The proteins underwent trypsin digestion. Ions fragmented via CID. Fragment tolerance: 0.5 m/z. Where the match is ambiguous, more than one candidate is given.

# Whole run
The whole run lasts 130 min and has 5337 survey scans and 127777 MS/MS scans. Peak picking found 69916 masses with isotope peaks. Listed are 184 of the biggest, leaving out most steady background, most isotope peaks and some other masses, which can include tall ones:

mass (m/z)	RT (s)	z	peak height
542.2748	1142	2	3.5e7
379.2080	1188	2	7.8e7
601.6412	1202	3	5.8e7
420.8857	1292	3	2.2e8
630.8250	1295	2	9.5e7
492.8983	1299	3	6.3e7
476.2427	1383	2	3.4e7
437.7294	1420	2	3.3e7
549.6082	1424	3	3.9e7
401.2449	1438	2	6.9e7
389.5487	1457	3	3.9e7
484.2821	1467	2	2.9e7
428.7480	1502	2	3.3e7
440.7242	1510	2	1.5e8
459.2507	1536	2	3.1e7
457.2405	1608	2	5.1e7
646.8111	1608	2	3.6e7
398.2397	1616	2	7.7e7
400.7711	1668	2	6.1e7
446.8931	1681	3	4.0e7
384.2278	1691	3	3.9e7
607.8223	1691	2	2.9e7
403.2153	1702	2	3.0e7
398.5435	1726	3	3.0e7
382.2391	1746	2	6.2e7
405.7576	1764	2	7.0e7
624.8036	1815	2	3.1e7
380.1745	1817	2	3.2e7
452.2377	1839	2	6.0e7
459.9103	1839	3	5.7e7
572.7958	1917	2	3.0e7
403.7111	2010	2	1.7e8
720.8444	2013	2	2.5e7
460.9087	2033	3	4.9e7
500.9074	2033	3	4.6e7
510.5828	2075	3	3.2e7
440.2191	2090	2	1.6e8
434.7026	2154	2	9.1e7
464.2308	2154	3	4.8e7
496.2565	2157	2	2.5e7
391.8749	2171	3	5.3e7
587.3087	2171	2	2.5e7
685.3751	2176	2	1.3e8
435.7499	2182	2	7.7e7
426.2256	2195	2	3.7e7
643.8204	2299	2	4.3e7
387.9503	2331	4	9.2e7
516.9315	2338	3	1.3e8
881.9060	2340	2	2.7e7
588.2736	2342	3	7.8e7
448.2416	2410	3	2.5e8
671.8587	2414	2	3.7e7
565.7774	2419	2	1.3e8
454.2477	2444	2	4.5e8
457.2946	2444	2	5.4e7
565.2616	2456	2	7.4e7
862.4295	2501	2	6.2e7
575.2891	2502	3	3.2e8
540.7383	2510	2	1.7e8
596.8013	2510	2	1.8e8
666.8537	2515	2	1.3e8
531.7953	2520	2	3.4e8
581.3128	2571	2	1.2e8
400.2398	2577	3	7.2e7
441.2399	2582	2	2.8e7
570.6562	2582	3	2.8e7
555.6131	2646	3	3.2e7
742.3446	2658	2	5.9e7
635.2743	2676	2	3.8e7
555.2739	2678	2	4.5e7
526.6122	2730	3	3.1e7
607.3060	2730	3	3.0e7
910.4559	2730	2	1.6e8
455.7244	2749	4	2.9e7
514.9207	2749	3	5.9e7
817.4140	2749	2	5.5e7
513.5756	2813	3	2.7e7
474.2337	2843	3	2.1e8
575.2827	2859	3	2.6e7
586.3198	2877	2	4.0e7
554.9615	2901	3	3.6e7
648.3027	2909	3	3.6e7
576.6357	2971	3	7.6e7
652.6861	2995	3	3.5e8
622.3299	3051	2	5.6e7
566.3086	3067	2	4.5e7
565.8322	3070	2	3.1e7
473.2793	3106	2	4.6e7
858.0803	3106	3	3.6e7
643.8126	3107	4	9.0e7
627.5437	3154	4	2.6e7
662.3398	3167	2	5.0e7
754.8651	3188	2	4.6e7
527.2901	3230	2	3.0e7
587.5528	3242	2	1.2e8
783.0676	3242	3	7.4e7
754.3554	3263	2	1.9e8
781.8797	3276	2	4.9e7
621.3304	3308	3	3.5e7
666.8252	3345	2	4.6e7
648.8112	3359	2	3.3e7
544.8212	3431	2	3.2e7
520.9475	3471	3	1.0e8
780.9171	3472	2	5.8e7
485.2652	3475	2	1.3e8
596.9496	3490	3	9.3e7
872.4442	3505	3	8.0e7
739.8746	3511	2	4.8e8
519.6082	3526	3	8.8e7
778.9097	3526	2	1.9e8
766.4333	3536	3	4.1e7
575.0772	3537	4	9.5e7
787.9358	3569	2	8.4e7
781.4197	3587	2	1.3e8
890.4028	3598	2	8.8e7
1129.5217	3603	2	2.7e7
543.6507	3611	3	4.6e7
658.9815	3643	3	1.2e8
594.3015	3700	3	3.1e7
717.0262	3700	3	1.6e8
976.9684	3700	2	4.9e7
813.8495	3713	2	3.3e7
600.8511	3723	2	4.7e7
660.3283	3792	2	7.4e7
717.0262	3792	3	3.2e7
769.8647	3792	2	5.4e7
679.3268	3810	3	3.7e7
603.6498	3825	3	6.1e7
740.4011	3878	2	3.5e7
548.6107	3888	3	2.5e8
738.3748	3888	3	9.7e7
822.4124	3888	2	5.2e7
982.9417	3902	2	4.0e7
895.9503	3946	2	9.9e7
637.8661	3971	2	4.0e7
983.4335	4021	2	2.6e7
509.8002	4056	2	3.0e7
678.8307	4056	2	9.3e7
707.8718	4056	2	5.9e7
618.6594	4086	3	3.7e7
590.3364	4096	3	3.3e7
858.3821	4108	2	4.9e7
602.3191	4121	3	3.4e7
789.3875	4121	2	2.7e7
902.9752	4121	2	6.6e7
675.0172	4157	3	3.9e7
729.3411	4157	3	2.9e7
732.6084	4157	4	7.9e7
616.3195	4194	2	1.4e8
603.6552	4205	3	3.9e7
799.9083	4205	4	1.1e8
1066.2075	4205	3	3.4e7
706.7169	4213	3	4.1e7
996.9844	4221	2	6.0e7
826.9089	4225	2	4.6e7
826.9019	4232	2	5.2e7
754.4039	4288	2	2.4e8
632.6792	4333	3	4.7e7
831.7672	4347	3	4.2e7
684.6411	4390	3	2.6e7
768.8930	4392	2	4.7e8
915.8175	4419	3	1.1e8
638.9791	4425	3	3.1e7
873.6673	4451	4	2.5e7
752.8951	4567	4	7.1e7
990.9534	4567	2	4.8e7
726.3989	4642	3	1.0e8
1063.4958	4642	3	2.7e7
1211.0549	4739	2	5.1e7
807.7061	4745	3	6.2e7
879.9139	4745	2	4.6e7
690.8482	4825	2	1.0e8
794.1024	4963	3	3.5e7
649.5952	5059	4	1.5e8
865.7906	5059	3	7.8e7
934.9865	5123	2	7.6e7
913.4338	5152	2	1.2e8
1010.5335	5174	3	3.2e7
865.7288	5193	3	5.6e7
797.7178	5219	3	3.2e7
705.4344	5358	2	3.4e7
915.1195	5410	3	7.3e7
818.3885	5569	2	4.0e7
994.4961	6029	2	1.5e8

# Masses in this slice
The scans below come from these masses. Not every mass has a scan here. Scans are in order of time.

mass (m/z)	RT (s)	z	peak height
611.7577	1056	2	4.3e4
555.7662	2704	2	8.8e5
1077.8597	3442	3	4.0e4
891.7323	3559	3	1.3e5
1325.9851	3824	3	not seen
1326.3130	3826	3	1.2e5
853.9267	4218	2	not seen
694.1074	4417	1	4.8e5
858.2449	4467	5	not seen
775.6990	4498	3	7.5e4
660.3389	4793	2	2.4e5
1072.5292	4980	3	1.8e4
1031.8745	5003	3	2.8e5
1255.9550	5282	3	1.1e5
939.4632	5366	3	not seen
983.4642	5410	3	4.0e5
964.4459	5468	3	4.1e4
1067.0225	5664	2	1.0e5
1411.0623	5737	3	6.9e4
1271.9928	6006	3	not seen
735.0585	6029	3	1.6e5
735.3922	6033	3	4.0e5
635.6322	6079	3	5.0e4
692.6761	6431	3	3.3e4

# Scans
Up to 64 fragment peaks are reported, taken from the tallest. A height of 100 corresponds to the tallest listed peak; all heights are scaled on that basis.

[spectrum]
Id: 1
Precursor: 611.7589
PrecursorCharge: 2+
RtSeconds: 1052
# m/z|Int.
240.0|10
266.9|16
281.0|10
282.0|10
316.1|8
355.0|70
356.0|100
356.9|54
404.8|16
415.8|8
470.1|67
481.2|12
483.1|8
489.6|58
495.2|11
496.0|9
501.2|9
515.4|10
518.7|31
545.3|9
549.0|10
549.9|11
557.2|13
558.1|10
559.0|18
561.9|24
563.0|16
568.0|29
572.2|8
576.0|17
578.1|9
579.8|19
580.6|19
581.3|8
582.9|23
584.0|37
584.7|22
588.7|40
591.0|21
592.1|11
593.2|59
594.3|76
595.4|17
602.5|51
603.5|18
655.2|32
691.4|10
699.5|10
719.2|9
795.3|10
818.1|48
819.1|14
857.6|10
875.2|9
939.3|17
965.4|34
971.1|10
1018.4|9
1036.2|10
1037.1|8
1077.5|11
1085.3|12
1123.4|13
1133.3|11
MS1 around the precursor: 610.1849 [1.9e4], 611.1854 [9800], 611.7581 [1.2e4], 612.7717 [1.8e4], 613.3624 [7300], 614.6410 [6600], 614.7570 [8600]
Putative peptide: VSAM(ox)YSSSSC(cam)K
Posterior probability: 99%
Alternative assignments: none
Annotated peaks:
ion	m/z
b3-H2O	240.0
y4	481.2
y8²⁺	483.1
y9²⁺	518.7
y5 or b5	568.0
precursor-H2O²⁺	602.5
y6	655.2
y7	818.1
y7 iso1	819.1
y8	965.4
y9	1036.2
y10	1123.4

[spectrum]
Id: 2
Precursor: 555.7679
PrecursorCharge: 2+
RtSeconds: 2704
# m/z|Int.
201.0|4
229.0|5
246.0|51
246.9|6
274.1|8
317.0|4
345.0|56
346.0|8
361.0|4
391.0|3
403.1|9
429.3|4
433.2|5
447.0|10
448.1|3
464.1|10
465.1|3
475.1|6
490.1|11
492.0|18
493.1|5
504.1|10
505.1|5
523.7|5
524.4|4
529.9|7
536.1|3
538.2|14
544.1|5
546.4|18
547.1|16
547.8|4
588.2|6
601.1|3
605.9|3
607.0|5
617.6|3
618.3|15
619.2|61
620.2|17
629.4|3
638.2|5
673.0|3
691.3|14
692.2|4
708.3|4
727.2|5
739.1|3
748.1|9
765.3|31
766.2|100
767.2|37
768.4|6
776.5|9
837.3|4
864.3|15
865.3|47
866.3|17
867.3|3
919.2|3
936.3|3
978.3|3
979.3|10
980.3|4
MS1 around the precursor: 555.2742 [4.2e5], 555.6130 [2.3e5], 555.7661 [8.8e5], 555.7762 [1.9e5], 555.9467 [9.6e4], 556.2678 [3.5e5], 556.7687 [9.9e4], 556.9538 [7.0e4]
Putative peptide: MNVFN(deam)TEVR
Posterior probability: 90%
Alternative assignments: none
Annotated peaks:
ion	m/z
b2-NH3	229.0
b2	246.0
y2	274.1
a3	317.0
b3	345.0
y3	403.1
y7²⁺	433.2
a4	464.1
b4-NH3	475.1
y8²⁺	490.1
b4	492.0
b4 iso1	493.1
y4	504.1
y4 iso1	505.1
precursor-H2O²⁺	546.4
y5-H2O	601.1
y5	619.2
y5 iso1	620.2
b6	708.3
y6	766.2
y6 iso1	767.2
b7	837.3
y7	865.3
y7 iso1	866.3
b8	936.3
y8	979.3
y8 iso1	980.3

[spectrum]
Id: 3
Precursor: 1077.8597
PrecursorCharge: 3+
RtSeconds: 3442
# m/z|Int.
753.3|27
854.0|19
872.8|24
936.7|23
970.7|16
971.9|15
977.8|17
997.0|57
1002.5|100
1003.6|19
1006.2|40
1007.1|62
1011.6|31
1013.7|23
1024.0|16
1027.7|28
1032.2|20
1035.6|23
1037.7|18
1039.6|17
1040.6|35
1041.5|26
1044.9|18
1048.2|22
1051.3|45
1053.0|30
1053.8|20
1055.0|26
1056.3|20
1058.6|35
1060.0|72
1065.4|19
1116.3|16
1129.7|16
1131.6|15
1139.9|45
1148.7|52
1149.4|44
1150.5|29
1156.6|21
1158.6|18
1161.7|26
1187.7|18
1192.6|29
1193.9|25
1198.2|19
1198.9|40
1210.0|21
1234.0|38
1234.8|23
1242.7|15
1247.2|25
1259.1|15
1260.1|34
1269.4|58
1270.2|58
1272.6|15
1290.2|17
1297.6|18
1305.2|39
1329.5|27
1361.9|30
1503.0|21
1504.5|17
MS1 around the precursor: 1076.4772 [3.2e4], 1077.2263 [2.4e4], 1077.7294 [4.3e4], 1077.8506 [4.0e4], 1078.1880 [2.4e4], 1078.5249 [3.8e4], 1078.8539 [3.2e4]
Putative peptide: LLGPQNAAAVFQAQNSDVQDSPQHNPEQAR with an M+1 precursor
Posterior probability: 45%
Alternative assignments: LLGPQNAAAVFQAQN(deam)SDVQDSPQHNPEQAR [15%]; LLGPQNAAAVFQAQ(deam)NSDVQDSPQHNPEQAR [10%]
Annotated peaks (best match):
ion	m/z
y13²⁺ or b15-H2O²⁺	753.3
y20²⁺	1148.7
b12-H2O	1192.6
y21²⁺	1198.2
y22²⁺	1234.0
b24²⁺	1259.1
y23²⁺	1269.4
y25²⁺	1361.9
y28²⁺	1503.0

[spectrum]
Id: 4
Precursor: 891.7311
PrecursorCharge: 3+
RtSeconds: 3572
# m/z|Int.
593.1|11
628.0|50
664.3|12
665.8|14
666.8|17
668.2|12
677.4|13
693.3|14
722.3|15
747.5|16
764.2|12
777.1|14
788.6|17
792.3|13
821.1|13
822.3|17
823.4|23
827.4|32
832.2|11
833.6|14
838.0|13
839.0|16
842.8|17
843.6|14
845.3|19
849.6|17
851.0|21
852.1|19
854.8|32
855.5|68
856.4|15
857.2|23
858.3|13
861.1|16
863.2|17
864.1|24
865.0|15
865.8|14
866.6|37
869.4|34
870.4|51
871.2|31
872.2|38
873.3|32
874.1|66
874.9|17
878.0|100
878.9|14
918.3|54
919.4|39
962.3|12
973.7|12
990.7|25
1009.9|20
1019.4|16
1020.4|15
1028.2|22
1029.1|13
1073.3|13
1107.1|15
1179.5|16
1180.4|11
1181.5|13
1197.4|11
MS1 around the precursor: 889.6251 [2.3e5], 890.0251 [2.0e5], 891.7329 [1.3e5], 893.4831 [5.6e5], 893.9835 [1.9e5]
Putative peptide: LSVREEEGDAEDYC(cam)TPGAFELER with an M+1 precursor
Posterior probability: 30%
Alternative assignments: none
Annotated peaks:
ion	m/z
b12²⁺	665.8
y5	693.3
b13²⁺	747.5
y6	764.2
b14²⁺	827.4
b15²⁺	878.0
y8	918.3
y8 iso1	919.4
b18²⁺	990.7
y9	1019.4
y10	1179.5
y10 iso1	1180.4

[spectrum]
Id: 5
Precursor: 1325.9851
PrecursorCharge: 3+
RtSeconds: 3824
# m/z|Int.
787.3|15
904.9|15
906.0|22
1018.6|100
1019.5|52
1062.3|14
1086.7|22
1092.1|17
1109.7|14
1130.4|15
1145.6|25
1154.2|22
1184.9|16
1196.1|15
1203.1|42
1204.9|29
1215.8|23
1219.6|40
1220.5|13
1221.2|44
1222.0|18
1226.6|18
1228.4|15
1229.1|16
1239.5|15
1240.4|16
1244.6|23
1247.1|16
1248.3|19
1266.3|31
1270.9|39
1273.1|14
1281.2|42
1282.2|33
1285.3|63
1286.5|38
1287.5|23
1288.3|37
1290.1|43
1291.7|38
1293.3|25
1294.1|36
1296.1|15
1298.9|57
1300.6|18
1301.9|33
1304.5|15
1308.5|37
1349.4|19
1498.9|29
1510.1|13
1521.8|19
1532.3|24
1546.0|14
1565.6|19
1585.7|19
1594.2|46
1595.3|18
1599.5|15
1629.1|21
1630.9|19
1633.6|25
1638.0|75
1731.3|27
Putative peptide: EWSLGESPAGGEEQDKQNANSQLSTLFVEKPQTGSVK
Posterior probability: 90%
Alternative assignments: none
Annotated peaks:
ion	m/z
y22²⁺	1203.1
y11	1219.6
y11 iso1	1220.5
y35³⁺	1221.2
y28²⁺	1510.1
y29²⁺	1546.0
y30²⁺	1594.2
b30²⁺	1630.9
y31²⁺	1638.0
y33²⁺	1731.3

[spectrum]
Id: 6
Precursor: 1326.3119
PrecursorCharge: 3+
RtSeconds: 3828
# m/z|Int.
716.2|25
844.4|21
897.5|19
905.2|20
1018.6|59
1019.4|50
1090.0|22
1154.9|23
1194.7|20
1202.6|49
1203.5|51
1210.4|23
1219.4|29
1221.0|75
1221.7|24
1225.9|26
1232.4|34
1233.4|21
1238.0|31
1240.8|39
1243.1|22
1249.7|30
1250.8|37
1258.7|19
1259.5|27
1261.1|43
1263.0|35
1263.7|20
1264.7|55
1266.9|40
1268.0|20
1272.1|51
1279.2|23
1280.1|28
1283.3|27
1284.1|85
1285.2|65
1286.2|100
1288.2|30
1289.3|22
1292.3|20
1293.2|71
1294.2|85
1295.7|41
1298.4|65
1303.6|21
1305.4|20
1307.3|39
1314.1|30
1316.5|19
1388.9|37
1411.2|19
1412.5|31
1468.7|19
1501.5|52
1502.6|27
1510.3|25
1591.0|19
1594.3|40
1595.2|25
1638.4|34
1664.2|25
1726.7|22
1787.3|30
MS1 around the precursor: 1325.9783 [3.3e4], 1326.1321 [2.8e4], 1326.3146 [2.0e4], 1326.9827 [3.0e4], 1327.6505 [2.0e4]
Putative peptide: EWSLGESPAGGEEQDKQNANSQLSTLFVEKPQTGSVK with an M+1 precursor
Posterior probability: 55%
Alternative assignments: none
Annotated peaks:
ion	m/z
y7	716.2
y8	844.4
y22²⁺	1202.6
y11 or b23-H2O²⁺	1219.4
y35³⁺	1221.0
b24²⁺	1272.1
y36³⁺	1283.3
y25²⁺	1388.9
y28²⁺	1510.3
y30²⁺	1594.3
y34²⁺	1787.3

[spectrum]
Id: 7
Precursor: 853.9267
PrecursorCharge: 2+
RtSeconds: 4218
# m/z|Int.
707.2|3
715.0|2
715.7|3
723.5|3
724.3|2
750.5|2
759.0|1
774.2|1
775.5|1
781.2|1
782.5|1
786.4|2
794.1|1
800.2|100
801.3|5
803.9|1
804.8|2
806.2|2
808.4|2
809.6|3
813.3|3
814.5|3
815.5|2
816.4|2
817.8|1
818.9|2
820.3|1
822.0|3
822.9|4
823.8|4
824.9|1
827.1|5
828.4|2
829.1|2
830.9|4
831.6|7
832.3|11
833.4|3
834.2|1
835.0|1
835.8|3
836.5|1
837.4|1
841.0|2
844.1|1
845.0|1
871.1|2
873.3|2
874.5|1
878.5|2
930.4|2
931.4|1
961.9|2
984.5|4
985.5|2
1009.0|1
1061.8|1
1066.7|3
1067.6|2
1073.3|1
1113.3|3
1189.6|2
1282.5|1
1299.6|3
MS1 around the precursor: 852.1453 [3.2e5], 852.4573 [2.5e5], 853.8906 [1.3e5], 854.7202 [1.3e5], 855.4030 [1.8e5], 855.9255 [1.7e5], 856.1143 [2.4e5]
Putative peptide: LFM(ox)WEEPEVQAALK
Posterior probability: 60%
Alternative assignments: none
Annotated peaks:
ion	m/z
y9	984.5
y9 iso1	985.5
y11	1299.6

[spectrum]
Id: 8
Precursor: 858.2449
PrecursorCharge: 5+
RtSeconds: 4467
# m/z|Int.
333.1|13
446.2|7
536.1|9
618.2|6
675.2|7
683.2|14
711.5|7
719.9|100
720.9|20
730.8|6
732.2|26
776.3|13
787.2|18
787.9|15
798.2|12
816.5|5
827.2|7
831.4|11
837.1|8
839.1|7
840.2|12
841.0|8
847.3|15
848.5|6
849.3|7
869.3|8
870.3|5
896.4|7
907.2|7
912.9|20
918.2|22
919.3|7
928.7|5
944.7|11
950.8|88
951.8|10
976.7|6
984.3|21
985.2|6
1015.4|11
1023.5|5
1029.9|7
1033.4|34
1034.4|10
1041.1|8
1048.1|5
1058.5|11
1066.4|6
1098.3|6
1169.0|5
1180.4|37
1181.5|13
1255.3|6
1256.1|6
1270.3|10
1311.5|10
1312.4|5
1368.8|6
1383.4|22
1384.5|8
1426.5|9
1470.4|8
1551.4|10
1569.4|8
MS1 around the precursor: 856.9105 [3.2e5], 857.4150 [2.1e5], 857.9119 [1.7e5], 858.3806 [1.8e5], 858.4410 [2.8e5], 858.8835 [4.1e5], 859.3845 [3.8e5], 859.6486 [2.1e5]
Putative peptide: LQAIHLEGEKEIVIYQDDLEGDVQIPGPPTNVQASEVSR
Posterior probability: 90%
Alternative assignments: none
Annotated peaks:
ion	m/z
y14²⁺	719.9
y7	776.3
b14²⁺	787.9
b22³⁺	837.1
b24³⁺	912.9
b25³⁺	950.8
b18²⁺	1048.1
b20²⁺	1169.0
b22²⁺	1255.3
b24²⁺	1368.8

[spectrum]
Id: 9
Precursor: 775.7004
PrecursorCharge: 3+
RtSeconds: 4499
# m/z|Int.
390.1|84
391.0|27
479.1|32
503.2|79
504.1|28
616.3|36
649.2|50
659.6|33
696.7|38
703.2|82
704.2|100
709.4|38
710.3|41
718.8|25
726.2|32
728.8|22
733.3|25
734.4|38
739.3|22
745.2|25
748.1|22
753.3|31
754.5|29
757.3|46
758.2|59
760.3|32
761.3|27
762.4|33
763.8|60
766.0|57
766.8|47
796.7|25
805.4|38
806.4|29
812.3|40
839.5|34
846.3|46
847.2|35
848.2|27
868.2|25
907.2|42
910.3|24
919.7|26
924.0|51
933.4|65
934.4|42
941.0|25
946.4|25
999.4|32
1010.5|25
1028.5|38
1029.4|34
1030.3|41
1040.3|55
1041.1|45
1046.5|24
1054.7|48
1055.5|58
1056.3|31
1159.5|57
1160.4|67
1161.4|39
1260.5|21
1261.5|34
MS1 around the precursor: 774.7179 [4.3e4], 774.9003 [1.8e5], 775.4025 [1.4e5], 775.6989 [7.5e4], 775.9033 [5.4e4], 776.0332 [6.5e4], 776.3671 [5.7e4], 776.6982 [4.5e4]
Putative peptide: C(cam)DAC(cam)PVGFTGPMVQGVGINFAK
Posterior probability: 99%
Alternative assignments: none
Annotated peaks:
ion	m/z
y4	479.1
y6	649.2
y13²⁺	659.6
b13²⁺	696.7
b6	703.2
y14²⁺	710.3
b7	760.3
y8	805.4
y16²⁺	812.3
b8	907.2
y18²⁺	910.3
b18²⁺	924.0
y9	933.4
y9 iso1	934.4
b20²⁺	1054.7
y12	1260.5

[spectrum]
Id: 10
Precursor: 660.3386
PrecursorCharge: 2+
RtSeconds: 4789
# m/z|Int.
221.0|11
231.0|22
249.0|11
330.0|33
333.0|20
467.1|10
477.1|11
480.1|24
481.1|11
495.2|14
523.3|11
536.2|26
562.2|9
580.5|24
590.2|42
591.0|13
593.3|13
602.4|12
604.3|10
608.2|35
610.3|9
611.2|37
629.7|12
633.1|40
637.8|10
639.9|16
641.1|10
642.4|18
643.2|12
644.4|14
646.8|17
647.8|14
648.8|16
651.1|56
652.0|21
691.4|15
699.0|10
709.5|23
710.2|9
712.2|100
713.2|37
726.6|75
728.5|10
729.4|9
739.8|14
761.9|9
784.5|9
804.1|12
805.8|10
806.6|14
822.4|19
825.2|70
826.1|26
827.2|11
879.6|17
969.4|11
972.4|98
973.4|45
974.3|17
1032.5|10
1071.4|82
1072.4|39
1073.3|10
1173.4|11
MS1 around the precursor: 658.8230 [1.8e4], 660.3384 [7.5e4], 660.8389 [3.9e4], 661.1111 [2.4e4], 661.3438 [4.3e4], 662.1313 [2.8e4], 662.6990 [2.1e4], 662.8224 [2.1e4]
Putative peptide: FTVFLTMFGEK
Posterior probability: 99%
Alternative assignments: none
Annotated peaks:
ion	m/z
a2	221.0
b2-H2O	231.0
b2	249.0
b3-H2O	330.0
y3	333.0
a4	467.1
b4-H2O	477.1
y4	480.1
b4	495.2
y9²⁺	536.2
b5-H2O	590.2
b5-H2O iso1	591.0
b5	608.2
y5	611.2
precursor-H2O²⁺	651.1
y6	712.2
y6 iso1	713.2
b7-H2O	822.4
y7	825.2
y7 iso1	826.1
b8-H2O	969.4
y8	972.4
y8 iso1	973.4
y9	1071.4
y9 iso1	1072.4
b10	1173.4

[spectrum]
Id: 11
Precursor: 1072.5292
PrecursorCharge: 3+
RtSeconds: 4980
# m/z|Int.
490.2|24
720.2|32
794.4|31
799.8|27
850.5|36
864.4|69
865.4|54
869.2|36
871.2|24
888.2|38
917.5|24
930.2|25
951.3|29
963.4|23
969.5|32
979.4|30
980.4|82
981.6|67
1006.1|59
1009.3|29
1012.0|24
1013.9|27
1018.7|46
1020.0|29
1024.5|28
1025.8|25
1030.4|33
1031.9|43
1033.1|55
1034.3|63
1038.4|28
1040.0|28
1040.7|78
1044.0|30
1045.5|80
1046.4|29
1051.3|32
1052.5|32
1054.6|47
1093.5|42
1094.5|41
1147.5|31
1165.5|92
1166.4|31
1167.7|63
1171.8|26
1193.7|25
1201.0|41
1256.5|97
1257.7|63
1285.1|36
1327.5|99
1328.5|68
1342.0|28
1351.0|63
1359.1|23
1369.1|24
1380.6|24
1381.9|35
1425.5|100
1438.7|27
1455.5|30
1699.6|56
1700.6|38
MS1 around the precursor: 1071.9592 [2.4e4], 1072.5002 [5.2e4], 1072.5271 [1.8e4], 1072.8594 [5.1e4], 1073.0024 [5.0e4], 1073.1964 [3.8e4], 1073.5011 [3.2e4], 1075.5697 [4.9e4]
Putative peptide: EGLLSMANAGPNTN(deam)GSQFFITTVPTPHLDGK
Posterior probability: 65%
Alternative assignments: EGLLSMANAGPNTNGSQ(deam)FFITTVPTPHLDGK [10%]
Annotated peaks (best match):
ion	m/z
y8	864.4
y9	963.4
b19²⁺	969.5
y18²⁺	980.4
b20²⁺	1025.8
y11	1165.5
y11 iso1	1166.4
y23²⁺	1201.0
b13	1256.5
y26²⁺	1359.1

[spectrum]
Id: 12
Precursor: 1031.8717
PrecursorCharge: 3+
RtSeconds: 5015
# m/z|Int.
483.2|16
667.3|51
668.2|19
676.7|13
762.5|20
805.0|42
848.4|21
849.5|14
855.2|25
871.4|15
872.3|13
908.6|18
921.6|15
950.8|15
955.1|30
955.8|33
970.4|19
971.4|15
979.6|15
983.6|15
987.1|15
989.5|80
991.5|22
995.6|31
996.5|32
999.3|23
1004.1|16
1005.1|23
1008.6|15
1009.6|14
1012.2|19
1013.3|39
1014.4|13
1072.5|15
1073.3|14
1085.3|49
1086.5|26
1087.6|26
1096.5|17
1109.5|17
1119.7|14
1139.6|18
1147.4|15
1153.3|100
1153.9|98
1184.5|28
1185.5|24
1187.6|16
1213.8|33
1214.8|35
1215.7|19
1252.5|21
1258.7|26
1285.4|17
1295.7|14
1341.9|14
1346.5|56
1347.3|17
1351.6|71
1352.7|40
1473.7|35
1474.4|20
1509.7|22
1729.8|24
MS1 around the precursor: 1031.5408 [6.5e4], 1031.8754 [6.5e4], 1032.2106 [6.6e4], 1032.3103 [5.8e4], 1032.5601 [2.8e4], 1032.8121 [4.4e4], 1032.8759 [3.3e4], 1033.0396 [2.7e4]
Putative peptide: NIILEEGKEILVGDVGQTVDDPYTTFVK with an M+1 precursor
Posterior probability: 90%
Alternative assignments: none
Annotated peaks:
ion	m/z
b14²⁺	762.5
y7	855.2
y16²⁺	871.4
b18²⁺	955.1
y26³⁺	955.8
y8	970.4
y8 iso1	971.4
b19-H2O²⁺	995.6
y9	1085.3
y9 iso1	1086.5
b21²⁺	1119.7
b10	1139.6
y10	1184.5
y10 iso1	1185.5
b11	1252.5
y11	1285.4
b12	1351.6
b12 iso1	1352.7
b27²⁺	1473.7

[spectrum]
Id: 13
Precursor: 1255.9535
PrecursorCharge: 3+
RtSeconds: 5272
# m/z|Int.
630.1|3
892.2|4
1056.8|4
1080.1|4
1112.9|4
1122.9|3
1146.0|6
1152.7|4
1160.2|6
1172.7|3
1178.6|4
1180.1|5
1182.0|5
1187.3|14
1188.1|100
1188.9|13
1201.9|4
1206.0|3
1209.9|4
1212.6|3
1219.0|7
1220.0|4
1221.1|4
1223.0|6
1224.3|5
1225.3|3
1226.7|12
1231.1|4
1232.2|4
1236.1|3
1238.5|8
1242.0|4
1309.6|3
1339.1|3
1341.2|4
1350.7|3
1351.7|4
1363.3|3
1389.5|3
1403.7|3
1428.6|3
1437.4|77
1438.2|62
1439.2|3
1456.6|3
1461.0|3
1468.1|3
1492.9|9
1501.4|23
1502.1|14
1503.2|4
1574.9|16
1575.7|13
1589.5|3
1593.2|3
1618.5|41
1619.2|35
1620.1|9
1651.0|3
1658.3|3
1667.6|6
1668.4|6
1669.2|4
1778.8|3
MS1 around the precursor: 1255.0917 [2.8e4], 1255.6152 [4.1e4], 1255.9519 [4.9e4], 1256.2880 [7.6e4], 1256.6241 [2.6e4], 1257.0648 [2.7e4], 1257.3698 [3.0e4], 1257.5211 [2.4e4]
Putative peptide: GFPEVSFQPTSVVVVTWESVAPYGGPSSSPAEEGKR with an M+1 precursor
Posterior probability: 75%
Alternative assignments: none
Annotated peaks:
ion	m/z
y22²⁺	1146.0
b22²⁺	1172.7
y34³⁺	1188.1
y28²⁺	1437.4
y29²⁺	1501.4
y30²⁺	1574.9
y31²⁺	1618.5

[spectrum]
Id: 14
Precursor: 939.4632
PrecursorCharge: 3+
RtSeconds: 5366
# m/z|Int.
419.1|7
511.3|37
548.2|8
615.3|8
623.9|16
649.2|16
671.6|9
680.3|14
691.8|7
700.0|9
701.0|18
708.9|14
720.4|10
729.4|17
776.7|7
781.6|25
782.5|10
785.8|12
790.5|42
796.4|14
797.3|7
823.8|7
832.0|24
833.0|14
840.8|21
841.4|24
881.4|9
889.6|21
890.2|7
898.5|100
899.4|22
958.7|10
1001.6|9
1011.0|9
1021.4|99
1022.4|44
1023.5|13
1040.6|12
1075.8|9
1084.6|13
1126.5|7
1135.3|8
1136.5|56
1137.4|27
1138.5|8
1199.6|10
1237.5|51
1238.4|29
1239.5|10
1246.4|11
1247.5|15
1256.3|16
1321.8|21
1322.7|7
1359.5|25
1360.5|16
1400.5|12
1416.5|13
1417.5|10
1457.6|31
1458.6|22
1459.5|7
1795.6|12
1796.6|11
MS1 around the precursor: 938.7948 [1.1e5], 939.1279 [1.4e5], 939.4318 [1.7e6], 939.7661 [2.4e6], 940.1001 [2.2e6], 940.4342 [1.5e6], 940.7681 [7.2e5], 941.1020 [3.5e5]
Putative peptide: none found

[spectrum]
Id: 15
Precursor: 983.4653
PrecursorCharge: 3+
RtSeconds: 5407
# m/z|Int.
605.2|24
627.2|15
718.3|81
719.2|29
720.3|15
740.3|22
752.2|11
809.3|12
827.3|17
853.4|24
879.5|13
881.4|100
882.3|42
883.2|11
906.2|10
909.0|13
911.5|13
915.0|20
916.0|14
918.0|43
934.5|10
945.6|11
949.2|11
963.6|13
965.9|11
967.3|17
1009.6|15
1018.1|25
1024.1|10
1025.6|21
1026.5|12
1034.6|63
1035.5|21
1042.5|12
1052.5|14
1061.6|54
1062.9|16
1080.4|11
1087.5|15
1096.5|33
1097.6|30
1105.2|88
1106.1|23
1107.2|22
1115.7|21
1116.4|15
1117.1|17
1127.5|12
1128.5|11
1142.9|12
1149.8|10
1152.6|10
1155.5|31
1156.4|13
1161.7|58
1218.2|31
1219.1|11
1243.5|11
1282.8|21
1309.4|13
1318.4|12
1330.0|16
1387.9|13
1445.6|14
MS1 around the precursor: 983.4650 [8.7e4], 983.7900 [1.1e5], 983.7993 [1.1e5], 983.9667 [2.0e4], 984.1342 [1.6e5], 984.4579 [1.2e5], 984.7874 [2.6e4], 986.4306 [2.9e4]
Putative peptide: SAILEILSSTVEDSGQYNC(cam)YIENASGK
Posterior probability: 99%
Alternative assignments: none
Annotated peaks:
ion	m/z
y6	605.2
b6	627.2
y7	718.3
y7 iso1	719.2
b7	740.3
y13²⁺ or b15²⁺	752.2
b8	827.3
y15²⁺	853.4
y8	881.4
y8 iso1	882.3
y16²⁺	918.0
b18-H2O²⁺	945.6
y17²⁺	967.3
y18²⁺	1018.1
b19²⁺	1034.6
y19²⁺	1061.6
y20²⁺	1105.2
b20²⁺	1116.4
y10	1155.5
y10 iso1	1156.4
y21²⁺	1161.7
y22²⁺	1218.2
b12	1243.5
y23²⁺	1282.8
y11	1318.4
b14	1445.6

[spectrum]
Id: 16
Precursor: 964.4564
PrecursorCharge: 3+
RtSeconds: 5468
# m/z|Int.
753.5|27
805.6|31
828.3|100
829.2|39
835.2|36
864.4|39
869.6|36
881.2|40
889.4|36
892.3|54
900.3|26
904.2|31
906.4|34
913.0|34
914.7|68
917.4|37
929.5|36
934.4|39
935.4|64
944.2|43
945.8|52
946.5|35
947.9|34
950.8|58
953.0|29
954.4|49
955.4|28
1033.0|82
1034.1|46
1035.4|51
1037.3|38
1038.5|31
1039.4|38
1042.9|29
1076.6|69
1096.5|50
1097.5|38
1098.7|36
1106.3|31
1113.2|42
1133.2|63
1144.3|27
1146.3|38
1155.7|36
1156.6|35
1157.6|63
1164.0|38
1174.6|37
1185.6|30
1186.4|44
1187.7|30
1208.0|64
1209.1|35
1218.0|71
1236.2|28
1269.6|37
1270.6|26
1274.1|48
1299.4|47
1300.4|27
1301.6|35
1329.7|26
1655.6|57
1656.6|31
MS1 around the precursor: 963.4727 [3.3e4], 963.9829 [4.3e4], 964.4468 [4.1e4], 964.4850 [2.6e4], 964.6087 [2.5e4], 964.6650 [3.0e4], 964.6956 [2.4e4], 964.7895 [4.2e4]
Relative to scan 15, this peptide measures about 57.03 Da lighter. Moved by the same mass, divided by the ion's charge: that scan's y16²⁺ to 889.4, y19²⁺ to 1033.0, y20²⁺ to 1076.6, y21²⁺ to 1133.2.
Putative peptide: SAILEILSSTVEDSGQYNCYIENASGK
Posterior probability: 85%
Alternative assignments: none
Annotated peaks:
ion	m/z
y16²⁺	889.4
b9	914.7
b18²⁺	954.4
y19²⁺	1033.0
y20²⁺	1076.6
y21²⁺	1133.2
b21²⁺	1144.3

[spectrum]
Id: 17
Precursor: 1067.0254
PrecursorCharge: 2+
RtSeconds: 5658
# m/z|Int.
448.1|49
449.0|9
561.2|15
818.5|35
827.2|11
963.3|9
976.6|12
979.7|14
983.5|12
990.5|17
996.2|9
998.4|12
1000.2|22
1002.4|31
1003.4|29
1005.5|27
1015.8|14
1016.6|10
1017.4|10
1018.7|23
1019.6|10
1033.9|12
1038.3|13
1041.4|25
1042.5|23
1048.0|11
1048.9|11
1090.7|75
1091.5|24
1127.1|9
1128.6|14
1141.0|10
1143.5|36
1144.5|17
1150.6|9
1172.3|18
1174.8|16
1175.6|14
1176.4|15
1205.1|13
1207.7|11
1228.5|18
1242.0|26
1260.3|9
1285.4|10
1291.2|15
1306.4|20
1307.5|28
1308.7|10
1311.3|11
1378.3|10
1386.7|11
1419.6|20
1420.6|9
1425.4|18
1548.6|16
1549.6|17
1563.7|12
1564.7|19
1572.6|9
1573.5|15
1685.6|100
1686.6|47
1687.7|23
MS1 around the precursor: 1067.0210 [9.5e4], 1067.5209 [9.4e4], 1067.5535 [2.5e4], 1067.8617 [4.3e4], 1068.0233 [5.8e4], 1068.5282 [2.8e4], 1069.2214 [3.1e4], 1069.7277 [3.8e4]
Putative peptide: ALADDVELYC(cam)FQFLPFGK
Posterior probability: 90%
Alternative assignments: none
Annotated peaks:
ion	m/z
y4	448.1
y4 iso1	449.0
y5	561.2
y7-H2O	818.5
b8	827.2
y8	983.5
b9	990.5
y9	1143.5
y9 iso1	1144.5
y10	1306.4
y11	1419.6
y11 iso1	1420.6
b12	1425.4
y12	1548.6
y12 iso1	1549.6
b13	1572.6
b14	1685.6
b14 iso1	1686.6

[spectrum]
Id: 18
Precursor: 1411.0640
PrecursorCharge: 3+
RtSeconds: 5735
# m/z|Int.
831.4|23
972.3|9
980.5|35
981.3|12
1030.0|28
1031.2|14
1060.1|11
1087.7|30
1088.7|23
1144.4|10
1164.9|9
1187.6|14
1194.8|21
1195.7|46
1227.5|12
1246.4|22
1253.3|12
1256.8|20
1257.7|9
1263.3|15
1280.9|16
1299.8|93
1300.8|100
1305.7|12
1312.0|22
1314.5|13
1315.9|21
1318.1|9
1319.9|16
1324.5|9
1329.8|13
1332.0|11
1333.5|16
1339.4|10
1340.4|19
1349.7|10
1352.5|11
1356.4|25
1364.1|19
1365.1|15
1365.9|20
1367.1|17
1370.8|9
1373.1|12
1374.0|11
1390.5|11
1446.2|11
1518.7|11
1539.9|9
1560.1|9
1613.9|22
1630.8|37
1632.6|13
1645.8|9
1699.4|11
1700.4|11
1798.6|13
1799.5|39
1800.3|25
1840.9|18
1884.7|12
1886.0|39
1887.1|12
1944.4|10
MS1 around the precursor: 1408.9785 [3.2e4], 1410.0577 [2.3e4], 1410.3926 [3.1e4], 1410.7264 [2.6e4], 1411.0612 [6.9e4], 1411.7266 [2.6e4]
Putative peptide: ALYTAC(cam)GGVNPQQC(cam)LPITLDVGTENEELLKDPLYIGLR
Posterior probability: 90%
Alternative assignments: none
Annotated peaks:
ion	m/z
y7	831.4
y17²⁺	980.5
y19²⁺	1087.7
y20²⁺	1144.4
y10	1187.6
y21²⁺	1194.8
y23²⁺	1299.8
y11	1300.8
y24²⁺	1356.4
y16-NH3	1886.0
y16-NH3 iso1	1887.1
b35²⁺	1944.4

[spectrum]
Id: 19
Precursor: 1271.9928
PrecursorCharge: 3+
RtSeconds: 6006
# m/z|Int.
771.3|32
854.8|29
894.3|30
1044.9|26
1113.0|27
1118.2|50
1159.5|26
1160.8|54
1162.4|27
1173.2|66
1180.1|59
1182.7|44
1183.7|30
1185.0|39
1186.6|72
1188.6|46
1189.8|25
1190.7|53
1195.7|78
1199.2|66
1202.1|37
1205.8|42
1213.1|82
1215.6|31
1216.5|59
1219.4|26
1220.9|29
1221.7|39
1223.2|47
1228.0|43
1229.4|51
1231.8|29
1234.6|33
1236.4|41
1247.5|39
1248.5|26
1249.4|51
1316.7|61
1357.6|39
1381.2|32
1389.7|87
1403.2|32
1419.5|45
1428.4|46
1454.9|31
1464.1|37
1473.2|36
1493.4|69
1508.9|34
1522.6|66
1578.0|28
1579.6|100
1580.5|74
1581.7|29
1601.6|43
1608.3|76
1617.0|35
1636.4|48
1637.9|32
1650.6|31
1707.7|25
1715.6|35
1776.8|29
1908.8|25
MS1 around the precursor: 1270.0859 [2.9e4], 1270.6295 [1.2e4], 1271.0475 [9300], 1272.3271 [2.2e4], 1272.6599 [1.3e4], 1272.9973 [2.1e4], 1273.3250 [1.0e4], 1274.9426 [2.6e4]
Putative peptide: VWVN(deam)GNKPGFIQFLGETQFAPGQWAGIVLDEPIGK
Posterior probability: 45%
Alternative assignments: VWVNGNKPGFIQ(deam)FLGETQFAPGQWAGIVLDEPIGK [10%]; VWVNGNKPGFIQFLGETQ(deam)FAPGQWAGIVLDEPIGK [10%]; VWVNGN(deam)KPGFIQFLGETQFAPGQWAGIVLDEPIGK [10%]
Annotated peaks (best match):
ion	m/z
y7	771.3
b20²⁺	1118.2
y25²⁺	1357.6
b27²⁺	1473.2
b28²⁺	1522.6
b30²⁺	1636.4
y32²⁺	1715.6

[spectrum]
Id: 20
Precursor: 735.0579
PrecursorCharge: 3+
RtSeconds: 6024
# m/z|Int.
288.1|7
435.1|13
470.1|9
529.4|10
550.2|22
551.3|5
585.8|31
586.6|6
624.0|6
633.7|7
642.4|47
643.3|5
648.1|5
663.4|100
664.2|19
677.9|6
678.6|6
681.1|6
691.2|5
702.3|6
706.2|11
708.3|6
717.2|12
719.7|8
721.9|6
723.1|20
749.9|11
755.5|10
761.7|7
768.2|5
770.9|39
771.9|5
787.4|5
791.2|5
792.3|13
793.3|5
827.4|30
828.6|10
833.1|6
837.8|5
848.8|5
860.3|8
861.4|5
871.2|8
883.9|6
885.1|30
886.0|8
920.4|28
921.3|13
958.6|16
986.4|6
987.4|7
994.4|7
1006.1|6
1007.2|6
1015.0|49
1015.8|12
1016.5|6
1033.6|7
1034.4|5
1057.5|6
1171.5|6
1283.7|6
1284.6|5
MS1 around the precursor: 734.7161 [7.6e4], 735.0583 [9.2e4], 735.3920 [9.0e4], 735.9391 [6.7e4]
Putative peptide: KSDLEANVEALIQEIDFLR
Posterior probability: 99%
Alternative assignments: none
Annotated peaks:
ion	m/z
y2	288.1
y3	435.1
b10²⁺	529.4
y4	550.2
y4 iso1	551.3
b11²⁺	585.8
b12²⁺	642.4
y5	663.4
b13²⁺	706.2
y12²⁺	723.1
b14-H2O²⁺	761.7
b14²⁺	770.9
y6	792.3
y6 iso1	793.3
b15²⁺	827.4
b16²⁺	885.1
y7	920.4
y7 iso1	921.3
b17²⁺	958.6
b9	986.4
y17²⁺	994.4
b18²⁺	1015.0
y8-NH3	1016.5
y8	1033.6
y8 iso1	1034.4
b10	1057.5
b12	1283.7
b12 iso1	1284.6

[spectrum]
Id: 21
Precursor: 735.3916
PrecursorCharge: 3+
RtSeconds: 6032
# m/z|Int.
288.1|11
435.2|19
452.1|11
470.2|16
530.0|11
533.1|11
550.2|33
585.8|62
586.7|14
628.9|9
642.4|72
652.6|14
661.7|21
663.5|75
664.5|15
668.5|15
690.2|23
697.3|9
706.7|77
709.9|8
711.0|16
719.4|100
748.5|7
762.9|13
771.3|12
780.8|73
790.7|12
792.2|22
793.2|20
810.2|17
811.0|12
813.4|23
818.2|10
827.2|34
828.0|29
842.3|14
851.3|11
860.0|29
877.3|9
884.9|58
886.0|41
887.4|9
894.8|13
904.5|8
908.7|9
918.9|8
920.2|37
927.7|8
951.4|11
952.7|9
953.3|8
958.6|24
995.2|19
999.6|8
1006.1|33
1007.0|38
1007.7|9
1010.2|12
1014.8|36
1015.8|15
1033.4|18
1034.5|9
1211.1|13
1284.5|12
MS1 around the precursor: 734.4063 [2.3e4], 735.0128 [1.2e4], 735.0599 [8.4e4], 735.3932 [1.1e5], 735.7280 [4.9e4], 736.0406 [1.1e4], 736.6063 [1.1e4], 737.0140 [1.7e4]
Putative peptide: KSDLEANVEALIQEIDFLR with an M+1 precursor
Posterior probability: 90%
Alternative assignments: none
Annotated peaks:
ion	m/z
y2	288.1
y3	435.2
y4-NH3	533.1
y4	550.2
b11²⁺	585.8
b12²⁺	642.4
y5	663.5
y5 iso1	664.5
b13-H2O²⁺	697.3
b13²⁺	706.7
b14²⁺ or y13-H2O²⁺	771.3
y13²⁺	780.8
y6	792.2
b15²⁺	827.2
b16²⁺	884.9
y7	920.2
y16-H2O²⁺	927.7
b17²⁺	958.6
b18-H2O²⁺	1006.1
b18²⁺	1014.8
y8	1033.4
y8 iso1	1034.5

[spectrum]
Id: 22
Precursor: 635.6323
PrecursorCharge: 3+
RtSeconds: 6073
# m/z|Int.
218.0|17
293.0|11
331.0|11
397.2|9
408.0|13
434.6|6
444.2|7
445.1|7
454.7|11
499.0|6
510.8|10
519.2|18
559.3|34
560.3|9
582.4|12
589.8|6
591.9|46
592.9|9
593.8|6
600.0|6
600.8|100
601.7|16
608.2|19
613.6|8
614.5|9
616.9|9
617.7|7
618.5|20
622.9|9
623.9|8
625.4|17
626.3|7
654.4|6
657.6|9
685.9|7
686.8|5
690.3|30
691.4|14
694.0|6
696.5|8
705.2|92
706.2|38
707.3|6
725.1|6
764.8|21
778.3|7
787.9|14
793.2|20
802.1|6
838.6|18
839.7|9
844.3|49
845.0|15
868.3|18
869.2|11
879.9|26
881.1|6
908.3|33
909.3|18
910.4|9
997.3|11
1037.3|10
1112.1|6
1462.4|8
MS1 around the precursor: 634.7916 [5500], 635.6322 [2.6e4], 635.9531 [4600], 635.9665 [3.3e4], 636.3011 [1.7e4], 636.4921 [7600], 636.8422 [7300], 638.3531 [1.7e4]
Putative peptide: YWELIYEDCMDLIAK
Posterior probability: 98%
Alternative assignments: none
Annotated peaks:
ion	m/z
y2	218.0
y3	331.0
y7²⁺	397.2
b6²⁺	434.6
y4	444.2
y8²⁺	454.7
b7²⁺	499.0
y9²⁺	519.2
y5	559.3
y5 iso1	560.3
y10-H2O²⁺	591.9
y10²⁺	600.8
b9²⁺	608.2
y11²⁺	657.6
y6	690.3
y6 iso1	691.4
b5	705.2
b5 iso1	706.2
y13²⁺	778.3
b12²⁺	787.9
y7	793.2
b13²⁺	844.3
b6	868.3
b6 iso1	869.2
b14²⁺	879.9
y8	908.3
y8 iso1	909.3
b7	997.3
y9	1037.3

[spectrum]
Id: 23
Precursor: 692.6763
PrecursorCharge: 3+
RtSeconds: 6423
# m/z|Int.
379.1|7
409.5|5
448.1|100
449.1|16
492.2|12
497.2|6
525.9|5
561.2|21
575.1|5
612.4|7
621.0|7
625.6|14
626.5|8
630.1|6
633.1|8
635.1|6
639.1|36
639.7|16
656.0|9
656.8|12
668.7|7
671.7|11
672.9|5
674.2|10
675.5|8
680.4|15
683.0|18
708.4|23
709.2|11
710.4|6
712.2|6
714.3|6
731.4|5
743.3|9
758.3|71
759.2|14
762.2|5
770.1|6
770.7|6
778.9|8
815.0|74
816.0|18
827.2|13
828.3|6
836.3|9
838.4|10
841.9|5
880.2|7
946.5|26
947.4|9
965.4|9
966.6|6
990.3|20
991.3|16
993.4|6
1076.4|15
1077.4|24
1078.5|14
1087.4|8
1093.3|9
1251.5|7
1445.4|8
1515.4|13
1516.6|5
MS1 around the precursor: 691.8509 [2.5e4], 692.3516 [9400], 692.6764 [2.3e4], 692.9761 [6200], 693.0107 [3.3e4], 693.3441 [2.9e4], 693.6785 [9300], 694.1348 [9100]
Compared with scan 17, this peptide measures about 57.03 Da lighter. Shared peaks include scan 17's b8, b9, y4 and y5. Shifted by that mass: scan 17's b13 to 1515.4.
Putative peptide: ALADDVELYCFQFLPFGK
Posterior probability: 99%
Alternative assignments: none
Annotated peaks:
ion	m/z
y4	448.1
y4 iso1	449.1
y8²⁺	492.2
y5	561.2
b11²⁺	621.0
y10²⁺	625.6
y6	708.4
y6 iso1	709.2
b7	714.3
b13²⁺	758.3
b14²⁺	815.0
b8	827.2
b8 iso1	828.3
y7	836.3
y16²⁺	946.5
b17²⁺ or y8-H2O	965.4
b9	990.3
b10	1093.3
b13	1515.4
b13 iso1	1516.6

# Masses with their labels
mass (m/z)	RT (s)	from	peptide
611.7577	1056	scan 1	VSAM(ox)YSSSSC(cam)K
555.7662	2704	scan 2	MNVFN(deam)TEVR
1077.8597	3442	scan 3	LLGPQNAAAVFQAQNSDVQDSPQHNPEQAR with an M+1 precursor (only a guess)
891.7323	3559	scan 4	LSVREEEGDAEDYC(cam)TPGAFELER with an M+1 precursor (only a guess)
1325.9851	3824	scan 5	EWSLGESPAGGEEQDKQNANSQLSTLFVEKPQTGSVK
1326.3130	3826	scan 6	EWSLGESPAGGEEQDKQNANSQLSTLFVEKPQTGSVK with an M+1 precursor (uncertain)
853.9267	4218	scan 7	LFM(ox)WEEPEVQAALK (uncertain)
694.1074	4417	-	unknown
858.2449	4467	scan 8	LQAIHLEGEKEIVIYQDDLEGDVQIPGPPTNVQASEVSR
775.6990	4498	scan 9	C(cam)DAC(cam)PVGFTGPMVQGVGINFAK
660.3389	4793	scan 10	FTVFLTMFGEK
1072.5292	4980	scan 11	EGLLSMANAGPNTN(deam)GSQFFITTVPTPHLDGK (uncertain)
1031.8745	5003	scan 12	NIILEEGKEILVGDVGQTVDDPYTTFVK with an M+1 precursor
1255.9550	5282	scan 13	GFPEVSFQPTSVVVVTWESVAPYGGPSSSPAEEGKR with an M+1 precursor (uncertain)
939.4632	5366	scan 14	unknown
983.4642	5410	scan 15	SAILEILSSTVEDSGQYNC(cam)YIENASGK
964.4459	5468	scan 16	SAILEILSSTVEDSGQYNCYIENASGK
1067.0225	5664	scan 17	ALADDVELYC(cam)FQFLPFGK
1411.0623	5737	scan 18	ALYTAC(cam)GGVNPQQC(cam)LPITLDVGTENEELLKDPLYIGLR
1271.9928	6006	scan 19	VWVN(deam)GNKPGFIQFLGETQFAPGQWAGIVLDEPIGK (only a guess)
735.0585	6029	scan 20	KSDLEANVEALIQEIDFLR
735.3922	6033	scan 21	KSDLEANVEALIQEIDFLR with an M+1 precursor
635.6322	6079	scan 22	YWELIYEDCMDLIAK
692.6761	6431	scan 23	ALADDVELYCFQFLPFGK